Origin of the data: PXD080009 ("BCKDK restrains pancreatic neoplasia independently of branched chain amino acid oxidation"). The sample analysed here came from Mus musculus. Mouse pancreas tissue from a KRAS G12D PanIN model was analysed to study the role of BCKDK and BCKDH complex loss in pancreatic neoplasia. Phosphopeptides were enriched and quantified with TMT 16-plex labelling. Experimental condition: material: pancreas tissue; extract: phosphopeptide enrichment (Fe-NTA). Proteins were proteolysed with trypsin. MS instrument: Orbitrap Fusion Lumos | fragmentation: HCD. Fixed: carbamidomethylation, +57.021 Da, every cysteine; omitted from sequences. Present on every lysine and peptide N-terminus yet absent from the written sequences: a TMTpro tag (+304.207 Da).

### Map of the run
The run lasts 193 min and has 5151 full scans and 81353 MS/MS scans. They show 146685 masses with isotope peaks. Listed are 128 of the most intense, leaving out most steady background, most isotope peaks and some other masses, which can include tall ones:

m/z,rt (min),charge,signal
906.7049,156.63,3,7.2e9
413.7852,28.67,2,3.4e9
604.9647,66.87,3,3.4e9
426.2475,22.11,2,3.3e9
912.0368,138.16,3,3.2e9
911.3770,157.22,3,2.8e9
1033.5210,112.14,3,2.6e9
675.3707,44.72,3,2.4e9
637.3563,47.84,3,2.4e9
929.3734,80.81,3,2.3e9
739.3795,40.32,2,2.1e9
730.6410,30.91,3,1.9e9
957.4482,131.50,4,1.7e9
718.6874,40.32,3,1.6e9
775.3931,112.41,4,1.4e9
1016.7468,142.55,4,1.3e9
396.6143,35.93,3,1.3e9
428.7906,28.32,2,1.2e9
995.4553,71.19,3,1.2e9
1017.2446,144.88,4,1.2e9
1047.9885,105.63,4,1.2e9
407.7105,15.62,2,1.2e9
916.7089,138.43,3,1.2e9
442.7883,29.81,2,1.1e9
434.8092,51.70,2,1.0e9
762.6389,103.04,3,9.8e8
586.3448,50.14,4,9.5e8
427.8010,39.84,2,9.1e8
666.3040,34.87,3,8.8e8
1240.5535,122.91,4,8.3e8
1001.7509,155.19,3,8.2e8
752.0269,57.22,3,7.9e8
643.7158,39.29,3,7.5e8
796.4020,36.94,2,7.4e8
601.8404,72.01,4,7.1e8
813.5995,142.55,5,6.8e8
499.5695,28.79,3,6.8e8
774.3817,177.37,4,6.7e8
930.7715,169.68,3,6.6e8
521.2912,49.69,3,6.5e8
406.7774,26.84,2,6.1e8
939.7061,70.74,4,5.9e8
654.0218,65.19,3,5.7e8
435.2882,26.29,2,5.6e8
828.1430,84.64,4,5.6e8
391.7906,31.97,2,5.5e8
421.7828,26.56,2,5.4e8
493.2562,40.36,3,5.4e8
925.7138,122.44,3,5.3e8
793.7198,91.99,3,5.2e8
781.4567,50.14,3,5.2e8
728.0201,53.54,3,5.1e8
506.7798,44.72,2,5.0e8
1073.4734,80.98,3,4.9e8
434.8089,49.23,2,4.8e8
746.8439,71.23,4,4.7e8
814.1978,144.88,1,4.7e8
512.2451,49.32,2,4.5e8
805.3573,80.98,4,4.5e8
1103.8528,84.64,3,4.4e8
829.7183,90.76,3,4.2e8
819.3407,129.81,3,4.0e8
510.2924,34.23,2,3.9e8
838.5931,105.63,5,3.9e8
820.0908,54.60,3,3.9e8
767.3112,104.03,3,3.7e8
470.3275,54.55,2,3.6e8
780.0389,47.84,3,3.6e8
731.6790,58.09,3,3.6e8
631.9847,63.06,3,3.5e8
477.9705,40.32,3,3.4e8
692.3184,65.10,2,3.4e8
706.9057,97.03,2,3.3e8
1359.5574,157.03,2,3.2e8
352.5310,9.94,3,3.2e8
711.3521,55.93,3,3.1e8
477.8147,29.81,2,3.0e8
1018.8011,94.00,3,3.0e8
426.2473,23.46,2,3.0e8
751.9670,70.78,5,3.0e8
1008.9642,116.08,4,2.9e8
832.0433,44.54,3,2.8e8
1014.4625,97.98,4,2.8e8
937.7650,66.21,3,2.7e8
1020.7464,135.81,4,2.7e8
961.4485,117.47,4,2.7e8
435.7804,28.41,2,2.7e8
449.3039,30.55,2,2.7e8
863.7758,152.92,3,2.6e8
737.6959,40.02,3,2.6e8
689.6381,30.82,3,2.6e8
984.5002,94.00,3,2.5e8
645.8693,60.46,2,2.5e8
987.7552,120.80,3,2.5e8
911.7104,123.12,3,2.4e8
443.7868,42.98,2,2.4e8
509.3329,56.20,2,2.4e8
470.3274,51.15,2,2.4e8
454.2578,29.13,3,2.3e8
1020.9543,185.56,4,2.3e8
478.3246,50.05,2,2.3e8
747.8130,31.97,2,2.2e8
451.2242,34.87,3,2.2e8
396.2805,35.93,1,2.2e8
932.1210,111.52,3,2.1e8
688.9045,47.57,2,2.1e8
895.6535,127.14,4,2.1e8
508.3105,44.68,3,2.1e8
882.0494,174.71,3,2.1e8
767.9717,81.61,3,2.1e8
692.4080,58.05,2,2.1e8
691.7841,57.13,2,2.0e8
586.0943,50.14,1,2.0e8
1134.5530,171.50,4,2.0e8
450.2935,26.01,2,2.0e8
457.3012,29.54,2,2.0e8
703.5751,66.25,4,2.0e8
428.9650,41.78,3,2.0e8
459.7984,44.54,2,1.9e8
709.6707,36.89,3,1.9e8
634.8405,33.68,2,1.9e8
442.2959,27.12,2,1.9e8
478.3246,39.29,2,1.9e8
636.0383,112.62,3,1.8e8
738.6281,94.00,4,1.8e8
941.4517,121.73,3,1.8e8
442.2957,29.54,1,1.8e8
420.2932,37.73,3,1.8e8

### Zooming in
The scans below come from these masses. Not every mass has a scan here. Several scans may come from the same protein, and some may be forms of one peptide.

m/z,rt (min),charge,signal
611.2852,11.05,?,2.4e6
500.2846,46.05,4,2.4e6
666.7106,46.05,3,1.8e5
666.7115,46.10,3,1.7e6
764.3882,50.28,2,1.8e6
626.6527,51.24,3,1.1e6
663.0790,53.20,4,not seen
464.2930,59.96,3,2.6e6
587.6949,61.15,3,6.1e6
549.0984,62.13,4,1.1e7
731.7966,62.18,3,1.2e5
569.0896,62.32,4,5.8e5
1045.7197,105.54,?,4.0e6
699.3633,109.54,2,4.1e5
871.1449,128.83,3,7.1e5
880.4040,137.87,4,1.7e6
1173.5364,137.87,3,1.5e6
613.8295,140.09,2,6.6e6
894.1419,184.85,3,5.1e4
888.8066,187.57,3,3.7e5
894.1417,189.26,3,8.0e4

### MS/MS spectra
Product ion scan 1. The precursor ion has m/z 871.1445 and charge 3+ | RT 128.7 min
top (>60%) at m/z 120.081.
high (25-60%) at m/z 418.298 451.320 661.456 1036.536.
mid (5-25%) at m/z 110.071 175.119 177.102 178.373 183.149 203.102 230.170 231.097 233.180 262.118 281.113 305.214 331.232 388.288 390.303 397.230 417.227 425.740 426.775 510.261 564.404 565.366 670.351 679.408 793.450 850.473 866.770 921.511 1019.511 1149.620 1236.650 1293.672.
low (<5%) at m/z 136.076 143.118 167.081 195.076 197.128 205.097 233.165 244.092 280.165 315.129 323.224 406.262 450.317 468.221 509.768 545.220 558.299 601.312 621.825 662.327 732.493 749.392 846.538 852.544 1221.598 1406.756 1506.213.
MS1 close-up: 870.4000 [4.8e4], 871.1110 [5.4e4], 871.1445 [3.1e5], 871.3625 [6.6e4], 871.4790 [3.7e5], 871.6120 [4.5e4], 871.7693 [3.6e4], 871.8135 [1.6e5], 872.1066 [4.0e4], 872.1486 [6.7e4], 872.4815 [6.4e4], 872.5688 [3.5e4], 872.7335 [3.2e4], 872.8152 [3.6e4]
Call: IFNNGADLSGITEENAPLK (0.99)
From: Alpha-1-antitrypsin 1-1 (Serpina1a, P07758) (or a close relative)
Peak identities: 451.32 y1, 564.40 y2, 661.46 y3, 331.23 y3++, 732.49 y4, 846.54 y5, 418.30 b1, 565.37 b2, 679.41 b3, 793.45 b4, 850.47 b5, 921.51 b6, 1036.54 b7, 1149.62 b8, 1236.65 b9, 1293.67 b10, 1406.76 b11, 1019.51 b7-NH3, 390.30 a1, 203.10 internal TE-CO, 231.10 internal TE, 244.09 internal EN, 262.12 internal FN, 315.13 internal ENA, 120.08 imm(F), 305.21 intact tag

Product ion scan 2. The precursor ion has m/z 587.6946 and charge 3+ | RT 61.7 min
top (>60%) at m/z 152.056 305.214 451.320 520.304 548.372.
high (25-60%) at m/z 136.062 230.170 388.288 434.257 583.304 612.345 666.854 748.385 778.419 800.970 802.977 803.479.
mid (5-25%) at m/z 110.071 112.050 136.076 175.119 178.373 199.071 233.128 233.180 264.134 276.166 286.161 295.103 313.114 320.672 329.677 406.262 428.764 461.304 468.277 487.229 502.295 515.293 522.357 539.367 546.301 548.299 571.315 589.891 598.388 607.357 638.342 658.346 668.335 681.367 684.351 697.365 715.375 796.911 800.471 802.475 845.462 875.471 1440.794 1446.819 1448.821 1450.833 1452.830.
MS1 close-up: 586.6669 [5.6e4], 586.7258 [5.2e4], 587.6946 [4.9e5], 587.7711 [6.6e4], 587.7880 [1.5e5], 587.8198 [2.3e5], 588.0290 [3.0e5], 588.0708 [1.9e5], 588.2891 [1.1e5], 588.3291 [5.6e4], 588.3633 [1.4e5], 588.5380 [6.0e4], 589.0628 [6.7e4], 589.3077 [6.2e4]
Call: YDTPKPK (0.98)
From: Translocon-associated protein subunit beta (Ssr2, Q9CPW5)
Peak identities: 451.32 y1, 548.37 y2, 539.37 y4++, 589.89 y5++, 468.28 b1, 583.30 b2, 684.35 b3, 607.36 b5++, 136.08 imm(Y), 305.21 intact tag

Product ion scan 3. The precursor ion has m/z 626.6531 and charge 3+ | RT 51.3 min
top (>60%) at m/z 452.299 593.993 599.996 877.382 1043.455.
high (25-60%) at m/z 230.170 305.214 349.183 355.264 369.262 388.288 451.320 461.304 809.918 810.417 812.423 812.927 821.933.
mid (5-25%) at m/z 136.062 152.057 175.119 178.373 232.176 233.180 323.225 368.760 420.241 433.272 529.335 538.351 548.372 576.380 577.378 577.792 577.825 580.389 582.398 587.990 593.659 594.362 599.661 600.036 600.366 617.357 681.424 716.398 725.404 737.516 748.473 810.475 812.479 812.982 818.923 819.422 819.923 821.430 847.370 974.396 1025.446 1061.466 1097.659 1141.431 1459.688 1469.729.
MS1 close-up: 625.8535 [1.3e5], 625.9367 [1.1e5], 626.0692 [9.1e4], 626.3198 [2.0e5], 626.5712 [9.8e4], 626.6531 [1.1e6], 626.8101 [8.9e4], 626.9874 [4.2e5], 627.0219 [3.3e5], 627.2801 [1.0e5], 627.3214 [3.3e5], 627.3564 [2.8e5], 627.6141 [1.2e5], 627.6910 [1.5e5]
Call: KPS(ph)PGMQDSSR (0.99)
From: USP6 N-terminal-like protein (Usp6nl, Q80XC3)
Peak identities: 175.12 y1, 349.18 y3, 877.38 y8, 1141.43 y10, 737.52 b1, 369.26 b1++, 1043.46 y10-H3PO4, 452.30 b3-H3PO4++, 529.34 b5-H3PO4++, 716.40 b8-H3PO4++, 593.99 p-H3PO4+++, 305.21 intact tag

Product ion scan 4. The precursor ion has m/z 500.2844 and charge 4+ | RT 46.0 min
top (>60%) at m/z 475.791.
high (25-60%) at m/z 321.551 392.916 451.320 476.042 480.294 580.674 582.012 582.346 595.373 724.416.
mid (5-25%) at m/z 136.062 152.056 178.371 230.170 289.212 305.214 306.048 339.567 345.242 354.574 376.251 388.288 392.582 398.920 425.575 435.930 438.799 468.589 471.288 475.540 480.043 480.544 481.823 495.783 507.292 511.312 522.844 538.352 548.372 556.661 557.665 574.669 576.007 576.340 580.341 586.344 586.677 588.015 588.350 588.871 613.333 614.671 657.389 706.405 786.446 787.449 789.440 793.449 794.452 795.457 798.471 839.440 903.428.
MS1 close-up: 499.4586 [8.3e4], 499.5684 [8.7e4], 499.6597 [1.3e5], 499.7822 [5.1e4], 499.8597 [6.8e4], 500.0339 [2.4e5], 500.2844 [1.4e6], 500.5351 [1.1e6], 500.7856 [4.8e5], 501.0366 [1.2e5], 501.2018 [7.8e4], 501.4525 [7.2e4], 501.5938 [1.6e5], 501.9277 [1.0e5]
Call: RKS(ph)VDEGSK (0.99)
From: USP6 N-terminal-like protein (Usp6nl, Q80XC3)
Peak identities: 451.32 y1, 538.35 y2, 595.37 y3, 724.42 y4, 839.44 y5, 580.34 b4++, 425.58 b5+++, 468.59 b6+++, 706.41 y4-H2O, 438.80 b2-NH3++, 481.82 b3-H3PO4++, 588.87 b5-H3PO4++, 475.79 p-H3PO4++++, 495.78 p-H2O++++, 305.21 intact tag, 476.04 p-H3PO4++++ isotope

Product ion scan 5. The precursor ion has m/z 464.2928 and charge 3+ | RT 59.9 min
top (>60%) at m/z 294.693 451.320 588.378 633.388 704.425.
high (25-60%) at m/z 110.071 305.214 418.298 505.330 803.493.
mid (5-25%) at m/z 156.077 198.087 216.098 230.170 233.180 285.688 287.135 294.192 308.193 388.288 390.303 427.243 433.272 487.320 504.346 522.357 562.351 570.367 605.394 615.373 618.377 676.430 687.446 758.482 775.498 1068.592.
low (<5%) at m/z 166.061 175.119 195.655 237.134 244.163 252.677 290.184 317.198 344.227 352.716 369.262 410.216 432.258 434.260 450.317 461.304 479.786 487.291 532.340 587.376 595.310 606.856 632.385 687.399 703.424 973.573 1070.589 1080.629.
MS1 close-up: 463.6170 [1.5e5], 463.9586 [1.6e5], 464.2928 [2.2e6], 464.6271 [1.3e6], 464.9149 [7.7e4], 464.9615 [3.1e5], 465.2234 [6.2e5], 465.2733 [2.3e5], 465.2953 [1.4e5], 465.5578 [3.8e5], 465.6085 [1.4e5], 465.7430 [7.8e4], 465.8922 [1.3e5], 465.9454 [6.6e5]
Call: LSQAVHK (0.99)
From: Alpha-1-antitrypsin 1-1 (Serpina1a, P07758) (or a close relative)
Peak identities: 451.32 y1, 588.38 y2, 294.69 y2++, 687.45 y3, 344.23 y3++, 758.48 y4, 973.57 y6, 487.29 y6++, 418.30 b1, 505.33 b2, 633.39 b3, 704.43 b4, 803.49 b5, 570.37 y2-H2O, 487.32 b2-H2O, 615.37 b3-H2O, 687.40 b4-NH3, 390.30 a1, 605.39 a3, 676.43 a4, 775.50 a5, 198.09 internal SQ-H2O, 216.10 internal SQ, 237.13 internal VH, 287.14 internal SQA, 110.07 imm(H), 305.21 intact tag

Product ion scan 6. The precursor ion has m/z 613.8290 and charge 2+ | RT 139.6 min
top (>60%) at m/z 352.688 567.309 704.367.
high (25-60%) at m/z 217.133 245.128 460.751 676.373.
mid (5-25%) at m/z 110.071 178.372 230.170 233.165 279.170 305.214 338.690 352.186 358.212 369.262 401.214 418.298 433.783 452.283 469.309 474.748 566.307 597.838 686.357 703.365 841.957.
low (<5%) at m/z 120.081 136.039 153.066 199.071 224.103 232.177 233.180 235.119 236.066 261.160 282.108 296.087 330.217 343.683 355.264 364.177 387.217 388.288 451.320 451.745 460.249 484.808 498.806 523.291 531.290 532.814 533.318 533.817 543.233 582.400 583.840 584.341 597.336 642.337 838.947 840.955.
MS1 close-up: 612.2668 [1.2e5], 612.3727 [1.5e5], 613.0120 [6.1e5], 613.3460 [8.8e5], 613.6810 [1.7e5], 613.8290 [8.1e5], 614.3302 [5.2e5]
Call: FDHPFLF (0.98)
From: Alpha-1-antitrypsin 1-1 (Serpina1a, P07758) (or a close relative)
Peak identities: 279.17 y2, 523.29 y4, 452.28 b1, 567.31 b2, 704.37 b3, 401.21 b4++, 474.75 b5++, 531.29 b6++, 261.16 y2-H2O, 686.36 b3-H2O, 676.37 a3, 217.13 internal PF-CO, 235.12 internal HP, 245.13 internal PF, 358.21 internal PFL, 110.07 imm(H), 120.08 imm(F), 305.21 intact tag

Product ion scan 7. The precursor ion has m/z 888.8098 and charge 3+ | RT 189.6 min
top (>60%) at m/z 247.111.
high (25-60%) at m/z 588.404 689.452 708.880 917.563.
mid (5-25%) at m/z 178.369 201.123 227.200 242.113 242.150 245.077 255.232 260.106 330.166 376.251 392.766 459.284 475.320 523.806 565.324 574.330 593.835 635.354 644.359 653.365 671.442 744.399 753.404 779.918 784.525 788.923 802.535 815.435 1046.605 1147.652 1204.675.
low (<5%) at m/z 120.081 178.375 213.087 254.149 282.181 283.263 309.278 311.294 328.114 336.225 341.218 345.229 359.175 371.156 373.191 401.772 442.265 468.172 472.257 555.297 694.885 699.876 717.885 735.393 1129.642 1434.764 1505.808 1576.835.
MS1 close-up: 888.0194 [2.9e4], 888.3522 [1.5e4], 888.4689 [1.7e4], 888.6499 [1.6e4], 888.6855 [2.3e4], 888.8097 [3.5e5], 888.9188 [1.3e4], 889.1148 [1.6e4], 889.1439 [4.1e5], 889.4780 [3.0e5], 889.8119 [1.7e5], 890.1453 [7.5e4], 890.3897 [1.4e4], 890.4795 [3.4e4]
Call: AVLTIDETGTEAAAVTVLQMVPM (0.99)
From: Alpha-1-antitrypsin 1-1 (Serpina1a, P07758)
Peak identities: 247.11 y2, 376.25 b1, 475.32 b2, 588.40 b3, 689.45 b4, 802.54 b5, 917.56 b6, 1046.61 b7, 1147.65 b8, 1204.68 b9, 1434.76 b11, 1505.81 b12, 1576.84 b13, 671.44 b4-H2O, 784.53 b5-H2O, 1129.64 b8-H2O, 201.12 internal VT, 242.15 internal LQ, 245.08 internal DE, 260.11 internal QM, 330.17 internal TID, 341.22 internal VLQ, 359.18 internal QMV, 373.19 internal LQM, 442.27 internal TVLQ, 472.26 internal VLQM

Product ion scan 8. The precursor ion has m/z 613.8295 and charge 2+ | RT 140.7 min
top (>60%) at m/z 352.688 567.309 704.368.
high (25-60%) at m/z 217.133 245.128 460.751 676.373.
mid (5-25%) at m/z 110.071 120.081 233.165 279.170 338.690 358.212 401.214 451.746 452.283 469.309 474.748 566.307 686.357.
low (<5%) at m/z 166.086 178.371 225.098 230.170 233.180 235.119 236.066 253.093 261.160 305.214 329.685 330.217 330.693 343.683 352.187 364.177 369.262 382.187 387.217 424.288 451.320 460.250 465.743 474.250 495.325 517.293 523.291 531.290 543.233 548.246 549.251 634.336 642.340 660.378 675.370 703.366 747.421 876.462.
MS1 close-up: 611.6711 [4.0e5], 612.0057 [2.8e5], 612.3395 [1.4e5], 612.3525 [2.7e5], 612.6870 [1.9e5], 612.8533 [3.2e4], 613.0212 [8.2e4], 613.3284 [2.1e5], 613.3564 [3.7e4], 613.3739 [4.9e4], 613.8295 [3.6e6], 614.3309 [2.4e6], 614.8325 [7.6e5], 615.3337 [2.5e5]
The same precursor as scan 6. Shared peaks include that scan's b1, b2, b3, b4++, b5++, b6++, y2 and y4.
Call: FDHPFLF (0.98)
From: Alpha-1-antitrypsin 1-1 (Serpina1a, P07758) (or a close relative)
Peak identities: 166.09 y1, 279.17 y2, 523.29 y4, 452.28 b1, 567.31 b2, 704.37 b3, 401.21 b4++, 474.75 b5++, 531.29 b6++, 261.16 y2-H2O, 686.36 b3-H2O, 465.74 b5-H2O++, 424.29 a1, 676.37 a3, 217.13 internal PF-CO, 225.10 internal DH-CO, 235.12 internal HP, 245.13 internal PF, 253.09 internal DH, 358.21 internal PFL, 382.19 internal HPF, 110.07 imm(H), 120.08 imm(F), 305.21 intact tag

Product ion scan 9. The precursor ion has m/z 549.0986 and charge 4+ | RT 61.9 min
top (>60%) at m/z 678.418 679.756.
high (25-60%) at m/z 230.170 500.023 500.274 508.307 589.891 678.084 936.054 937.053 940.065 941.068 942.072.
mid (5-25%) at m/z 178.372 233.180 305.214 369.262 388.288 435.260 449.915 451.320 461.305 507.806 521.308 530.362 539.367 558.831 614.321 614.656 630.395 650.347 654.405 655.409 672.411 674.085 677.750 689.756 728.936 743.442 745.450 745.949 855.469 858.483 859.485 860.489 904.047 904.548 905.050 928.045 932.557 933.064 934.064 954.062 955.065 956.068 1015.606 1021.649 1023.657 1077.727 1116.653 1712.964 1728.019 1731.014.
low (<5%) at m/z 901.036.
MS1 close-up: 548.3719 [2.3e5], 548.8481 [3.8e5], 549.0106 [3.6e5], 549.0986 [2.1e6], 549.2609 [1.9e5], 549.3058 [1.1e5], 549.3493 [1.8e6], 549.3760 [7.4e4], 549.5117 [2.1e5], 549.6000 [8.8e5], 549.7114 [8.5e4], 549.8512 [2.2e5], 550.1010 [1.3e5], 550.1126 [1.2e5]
Compared with scan 2, this peptide measures about 432.30 Da heavier. Recurring here: that scan's y1, y4++ and y5++. Shifted by that mass: that scan's b2 to 1015.61 (b3 here), b3 to 1116.65 (b4 here).
Call: KYDTPKPK (0.99)
From: Translocon-associated protein subunit beta (Ssr2, Q9CPW5)
Peak identities: 451.32 y1, 1077.73 y4, 539.37 y4++, 589.89 y5++, 728.94 y7++, 369.26 b1++, 1015.61 b3, 508.31 b3++, 1116.65 b4, 558.83 b4++, 530.36 y2-H2O, 305.21 intact tag

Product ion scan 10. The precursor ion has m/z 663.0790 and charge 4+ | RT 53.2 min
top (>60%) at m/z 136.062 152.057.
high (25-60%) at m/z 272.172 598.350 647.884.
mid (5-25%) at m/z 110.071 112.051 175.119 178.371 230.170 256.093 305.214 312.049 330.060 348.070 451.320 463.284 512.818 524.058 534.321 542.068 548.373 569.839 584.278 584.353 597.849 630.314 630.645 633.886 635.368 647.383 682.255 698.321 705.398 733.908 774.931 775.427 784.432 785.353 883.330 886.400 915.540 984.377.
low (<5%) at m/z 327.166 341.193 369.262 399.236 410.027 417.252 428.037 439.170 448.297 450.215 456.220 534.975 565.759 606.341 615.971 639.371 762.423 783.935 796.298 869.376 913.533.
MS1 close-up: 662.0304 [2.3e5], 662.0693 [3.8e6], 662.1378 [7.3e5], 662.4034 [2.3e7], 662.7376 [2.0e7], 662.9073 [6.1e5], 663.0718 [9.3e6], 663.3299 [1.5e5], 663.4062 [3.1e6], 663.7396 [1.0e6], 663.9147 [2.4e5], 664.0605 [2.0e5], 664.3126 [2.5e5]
Call: KGTENGVNGTVTSNGADS(ph)PR (0.90)
From: Translocating chain-associated membrane protein 1 (Tram1, Q91V04)
Peak identities: 175.12 y1, 272.17 y2, 439.17 y3, 682.26 y6, 796.30 y7, 883.33 y8, 984.38 y9, 369.26 b1++, 448.30 b3++, 512.82 b4++, 569.84 b5++, 598.35 b6++, 647.88 b7++, 783.94 b10++, 341.19 y3-H3PO4, 456.22 y4-H3PO4, 584.28 y6-H3PO4, 698.32 y7-H3PO4, 785.35 y8-H3PO4, 886.40 y9-H3PO4, 639.37 b7-NH3++, 774.93 b10-H2O++, 775.43 b10-NH3++, 305.21 intact tag

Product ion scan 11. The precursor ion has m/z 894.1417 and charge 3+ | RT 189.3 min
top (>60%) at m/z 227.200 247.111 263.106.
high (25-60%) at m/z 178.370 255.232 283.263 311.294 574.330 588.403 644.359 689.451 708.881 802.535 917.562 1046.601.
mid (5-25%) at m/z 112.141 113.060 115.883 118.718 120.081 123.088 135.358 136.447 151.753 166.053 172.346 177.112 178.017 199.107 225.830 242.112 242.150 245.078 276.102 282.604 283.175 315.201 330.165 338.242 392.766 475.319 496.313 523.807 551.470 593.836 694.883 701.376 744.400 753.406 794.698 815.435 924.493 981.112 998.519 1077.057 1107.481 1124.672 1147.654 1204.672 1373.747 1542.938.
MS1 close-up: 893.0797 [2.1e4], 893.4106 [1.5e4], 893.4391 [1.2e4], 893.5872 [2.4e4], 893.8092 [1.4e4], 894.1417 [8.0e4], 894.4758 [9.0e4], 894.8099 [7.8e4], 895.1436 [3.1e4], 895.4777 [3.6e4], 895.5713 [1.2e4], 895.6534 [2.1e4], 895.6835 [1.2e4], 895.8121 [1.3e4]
Relative to scan 7, this peptide measures about 16.00 Da heavier. Shared peaks include scan 7's b2, b3, b4, b5, b6, b7, b8 and b9. Moved by the same mass: scan 7's y2 to 263.11.
Call: AVLTIDETGTEAAAVTVLQMVPM(ox) (0.65); or AVLTIDETGTEAAAVTVLQM(ox)VPM (0.10); or AVLTIDETGTEAAAVTVLQMVP(ox)M (0.10)
These differ only in where the modification sits.
From: Alpha-1-antitrypsin 1-1 (Serpina1a, P07758)
Peak identities (top candidate): 166.05 y1, 263.11 y2, 475.32 b2, 588.40 b3, 689.45 b4, 802.54 b5, 917.56 b6, 1046.60 b7, 1147.65 b8, 1204.67 b9, 199.11 y2-CH4SO, 242.15 internal AAV, 330.17 internal TID

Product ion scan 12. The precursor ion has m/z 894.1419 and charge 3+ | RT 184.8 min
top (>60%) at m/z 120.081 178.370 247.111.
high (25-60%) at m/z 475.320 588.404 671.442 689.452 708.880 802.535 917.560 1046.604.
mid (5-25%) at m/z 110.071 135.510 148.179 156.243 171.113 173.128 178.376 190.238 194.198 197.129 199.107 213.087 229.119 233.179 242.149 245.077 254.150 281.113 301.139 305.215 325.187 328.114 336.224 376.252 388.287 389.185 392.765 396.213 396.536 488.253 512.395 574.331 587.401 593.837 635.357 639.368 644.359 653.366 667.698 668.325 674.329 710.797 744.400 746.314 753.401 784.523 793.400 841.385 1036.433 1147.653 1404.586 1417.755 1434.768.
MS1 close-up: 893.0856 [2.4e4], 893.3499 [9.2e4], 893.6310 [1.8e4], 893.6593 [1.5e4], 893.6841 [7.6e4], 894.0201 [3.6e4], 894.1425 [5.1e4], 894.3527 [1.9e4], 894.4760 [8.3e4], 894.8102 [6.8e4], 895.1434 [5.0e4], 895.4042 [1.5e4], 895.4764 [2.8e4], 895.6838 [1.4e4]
Relative to scan 7, this peptide measures about 16.00 Da heavier. Shared peaks include scan 7's b3, b4, b5, b6, b7, b8, b11 and y2.
Call: AVLTIDETGTEAAAVTVLQM(ox)VPM (0.90)
From: Alpha-1-antitrypsin 1-1 (Serpina1a, P07758)
Peak identities: 247.11 y2, 376.25 b1, 475.32 b2, 588.40 b3, 689.45 b4, 802.54 b5, 917.56 b6, 1046.60 b7, 1147.65 b8, 1434.77 b11, 671.44 b4-H2O, 784.52 b5-H2O, 242.15 internal AAV, 389.19 internal LQM(ox), 488.25 internal VLQM(ox), 305.22 intact tag

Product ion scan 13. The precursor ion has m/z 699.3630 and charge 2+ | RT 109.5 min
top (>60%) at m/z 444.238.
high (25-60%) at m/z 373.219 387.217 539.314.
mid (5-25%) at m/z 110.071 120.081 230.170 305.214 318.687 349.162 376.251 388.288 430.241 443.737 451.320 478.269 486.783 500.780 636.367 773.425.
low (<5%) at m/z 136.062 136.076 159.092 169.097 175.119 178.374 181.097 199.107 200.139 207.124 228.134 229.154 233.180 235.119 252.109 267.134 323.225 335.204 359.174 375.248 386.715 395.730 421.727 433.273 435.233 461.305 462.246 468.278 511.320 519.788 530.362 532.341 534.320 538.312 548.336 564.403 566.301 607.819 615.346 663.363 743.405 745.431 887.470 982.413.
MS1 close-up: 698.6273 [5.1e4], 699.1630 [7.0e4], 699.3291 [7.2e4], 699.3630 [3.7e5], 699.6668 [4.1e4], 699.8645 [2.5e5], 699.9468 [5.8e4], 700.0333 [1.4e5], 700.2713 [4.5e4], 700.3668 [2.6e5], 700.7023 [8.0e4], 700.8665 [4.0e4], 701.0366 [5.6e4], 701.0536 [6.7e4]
Call: AYPHNLMTF (0.98)
From: Translocating chain-associated membrane protein 1 (Tram1, Q91V04)
Peak identities: 267.13 y2, 376.25 b1, 539.31 b2, 636.37 b3, 773.43 b4, 387.22 b4++, 887.47 b5, 444.24 b5++, 500.78 b6++, 566.30 b7++, 435.23 b5-H2O++, 607.82 b8-H2O++, 511.32 a2, 745.43 a4, 200.14 internal NL-CO, 207.12 internal PH-CO, 228.13 internal NL, 235.12 internal PH, 252.11 internal HN, 349.16 internal PHN, 359.17 internal NLM, 462.25 internal PHNL, 110.07 imm(H), 120.08 imm(F), 136.08 imm(Y), 305.21 intact tag

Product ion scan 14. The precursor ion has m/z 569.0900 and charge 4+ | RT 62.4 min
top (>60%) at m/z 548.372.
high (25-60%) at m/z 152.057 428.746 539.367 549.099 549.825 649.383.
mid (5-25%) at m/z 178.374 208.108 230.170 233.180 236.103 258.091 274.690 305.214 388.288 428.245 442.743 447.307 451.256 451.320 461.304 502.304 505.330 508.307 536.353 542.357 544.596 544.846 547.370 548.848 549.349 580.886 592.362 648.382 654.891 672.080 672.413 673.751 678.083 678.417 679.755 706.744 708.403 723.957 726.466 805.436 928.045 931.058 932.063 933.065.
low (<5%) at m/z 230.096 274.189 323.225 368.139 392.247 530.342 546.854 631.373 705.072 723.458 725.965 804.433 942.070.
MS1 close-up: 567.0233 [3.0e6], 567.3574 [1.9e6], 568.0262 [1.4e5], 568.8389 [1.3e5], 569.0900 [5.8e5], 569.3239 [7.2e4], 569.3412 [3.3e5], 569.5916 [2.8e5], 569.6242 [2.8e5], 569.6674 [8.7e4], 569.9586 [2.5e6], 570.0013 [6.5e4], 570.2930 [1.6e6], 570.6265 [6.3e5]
Against scan 9, this peptide measures about 79.97 Da heavier. Shared peaks include scan 9's b3++, y1 and y4++.
Call: KYDT(ph)PKPK (0.98)
From: Translocon-associated protein subunit beta (Ssr2, Q9CPW5)
Peak identities: 451.32 y1, 548.37 y2, 274.69 y2++, 539.37 y4++, 508.31 b3++, 580.89 y5-H3PO4++, 549.83 b4-H3PO4++, 544.60 p-H3PO4++++, 305.21 intact tag, 544.85 p-H3PO4++++ isotope

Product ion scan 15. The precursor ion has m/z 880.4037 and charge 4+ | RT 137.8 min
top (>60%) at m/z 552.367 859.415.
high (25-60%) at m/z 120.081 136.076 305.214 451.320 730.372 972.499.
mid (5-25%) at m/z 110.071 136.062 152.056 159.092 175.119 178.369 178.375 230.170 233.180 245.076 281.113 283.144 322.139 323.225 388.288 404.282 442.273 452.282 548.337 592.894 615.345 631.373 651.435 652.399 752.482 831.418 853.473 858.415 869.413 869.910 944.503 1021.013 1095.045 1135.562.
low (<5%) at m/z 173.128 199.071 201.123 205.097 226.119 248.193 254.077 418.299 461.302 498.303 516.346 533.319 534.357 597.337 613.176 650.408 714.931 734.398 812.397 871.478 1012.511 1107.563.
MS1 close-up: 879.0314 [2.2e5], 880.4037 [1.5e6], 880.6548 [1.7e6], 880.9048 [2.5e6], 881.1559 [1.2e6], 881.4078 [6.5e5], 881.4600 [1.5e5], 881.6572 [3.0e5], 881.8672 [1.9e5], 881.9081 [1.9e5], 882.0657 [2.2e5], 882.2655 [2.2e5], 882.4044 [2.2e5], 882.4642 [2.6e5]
Call: FYDEIYFDS(ph)DS(ph)EDEDKTVTK (0.98)
From: E2F-associated phosphoprotein (Eapp, Q5BU09)
Peak identities: 451.32 y1, 552.37 y2, 651.44 y3, 752.48 y4, 592.89 y5++, 650.41 y6++, 714.93 y7++, 452.28 b1, 615.35 b2, 730.37 b3, 859.42 b4, 972.50 b5, 1135.56 b6, 534.36 y2-H2O, 871.48 y10-H3PO4++, 597.34 b2-H2O, 831.42 a4, 944.50 a5, 1107.56 a6, 173.13 internal TV-CO, 201.12 internal TV, 245.08 internal DE, 548.34 internal DK, 120.08 imm(F), 136.08 imm(Y), 305.21 intact tag

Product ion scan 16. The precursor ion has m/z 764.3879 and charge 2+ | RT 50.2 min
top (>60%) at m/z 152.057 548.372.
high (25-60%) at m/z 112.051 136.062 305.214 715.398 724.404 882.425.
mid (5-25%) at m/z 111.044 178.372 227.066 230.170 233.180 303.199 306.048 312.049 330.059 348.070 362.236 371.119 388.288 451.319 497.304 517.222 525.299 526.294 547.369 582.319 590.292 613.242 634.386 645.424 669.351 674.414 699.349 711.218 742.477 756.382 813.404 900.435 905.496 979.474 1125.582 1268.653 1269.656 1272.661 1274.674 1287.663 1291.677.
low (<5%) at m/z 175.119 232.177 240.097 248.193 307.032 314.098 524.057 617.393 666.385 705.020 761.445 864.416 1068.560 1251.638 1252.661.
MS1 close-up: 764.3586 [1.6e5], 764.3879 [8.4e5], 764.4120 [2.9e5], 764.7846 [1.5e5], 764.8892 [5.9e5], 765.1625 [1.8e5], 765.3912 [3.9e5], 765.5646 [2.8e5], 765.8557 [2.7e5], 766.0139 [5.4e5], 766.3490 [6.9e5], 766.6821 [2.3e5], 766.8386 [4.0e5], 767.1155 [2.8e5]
Call: GYGSSGS(ph)PK (0.99)
From: USP6 N-terminal-like protein (Usp6nl, Q80XC3)
Peak identities: 451.32 y1, 548.37 y2, 362.24 b1, 525.30 b2, 582.32 b3, 669.35 b4, 756.38 b5, 813.40 b6, 617.39 y3-H3PO4, 674.41 y4-H3PO4, 761.45 y5-H3PO4, 905.50 y7-H3PO4, 1068.56 y8-H3PO4, 882.43 b7-H3PO4, 979.47 b8-H3PO4, 497.30 a2, 715.40 p-H3PO4++, 305.21 intact tag

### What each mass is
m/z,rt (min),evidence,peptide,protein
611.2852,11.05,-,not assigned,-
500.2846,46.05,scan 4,RKS(ph)VDEGSK,Usp6nl
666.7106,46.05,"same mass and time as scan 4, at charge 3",RKS(ph)VDEGSK,Usp6nl
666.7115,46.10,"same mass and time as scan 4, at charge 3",RKS(ph)VDEGSK,Usp6nl
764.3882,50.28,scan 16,GYGSSGS(ph)PK,Usp6nl
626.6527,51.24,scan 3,KPS(ph)PGMQDSSR,Usp6nl
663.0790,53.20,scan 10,KGTENGVNGTVTSNGADS(ph)PR,Tram1
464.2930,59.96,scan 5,LSQAVHK,Serpina1a (or a close relative)
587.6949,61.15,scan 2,YDTPKPK,Ssr2
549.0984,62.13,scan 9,KYDTPKPK,Ssr2
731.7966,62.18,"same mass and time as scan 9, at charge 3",KYDTPKPK,Ssr2
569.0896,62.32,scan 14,KYDT(ph)PKPK,Ssr2
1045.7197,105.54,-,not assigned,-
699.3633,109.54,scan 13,AYPHNLMTF,Tram1
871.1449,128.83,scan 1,IFNNGADLSGITEENAPLK,Serpina1a (or a close relative)
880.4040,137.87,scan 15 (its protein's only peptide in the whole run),FYDEIYFDS(ph)DS(ph)EDEDKTVTK,Eapp (rests on one peptide)
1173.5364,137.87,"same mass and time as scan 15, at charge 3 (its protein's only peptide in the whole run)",FYDEIYFDS(ph)DS(ph)EDEDKTVTK,Eapp (rests on one peptide)
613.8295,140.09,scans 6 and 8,FDHPFLF,Serpina1a (or a close relative)
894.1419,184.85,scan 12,AVLTIDETGTEAAAVTVLQM(ox)VPM,Serpina1a
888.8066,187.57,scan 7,AVLTIDETGTEAAAVTVLQMVPM,Serpina1a
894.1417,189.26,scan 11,AVLTIDETGTEAAAVTVLQMVPM(ox) (site uncertain),Serpina1a

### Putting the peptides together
- Scans 1, 5, 6, 7, 8, 11 and 12: 4 peptides of Alpha-1-antitrypsin 1-1 (Serpina1a, P07758). These scans cover residues 329-377 and 385-391 of its 413 residues. 3 of the peptides could also come from a close relative.
- Scans 2, 9 and 14: 2 peptides of Translocon-associated protein subunit beta (Ssr2, Q9CPW5). These scans cover residues 174-181 of its 183 residues.
- Scans 3, 4 and 16: 3 peptides of USP6 N-terminal-like protein (Usp6nl, Q80XC3). These scans cover residues 431-439, 450-460 and 698-706 of its 819 residues.
- Scans 10 and 13: 2 peptides of Translocating chain-associated membrane protein 1 (Tram1, Q91V04). These scans cover residues 155-163 and 348-367 of its 374 residues.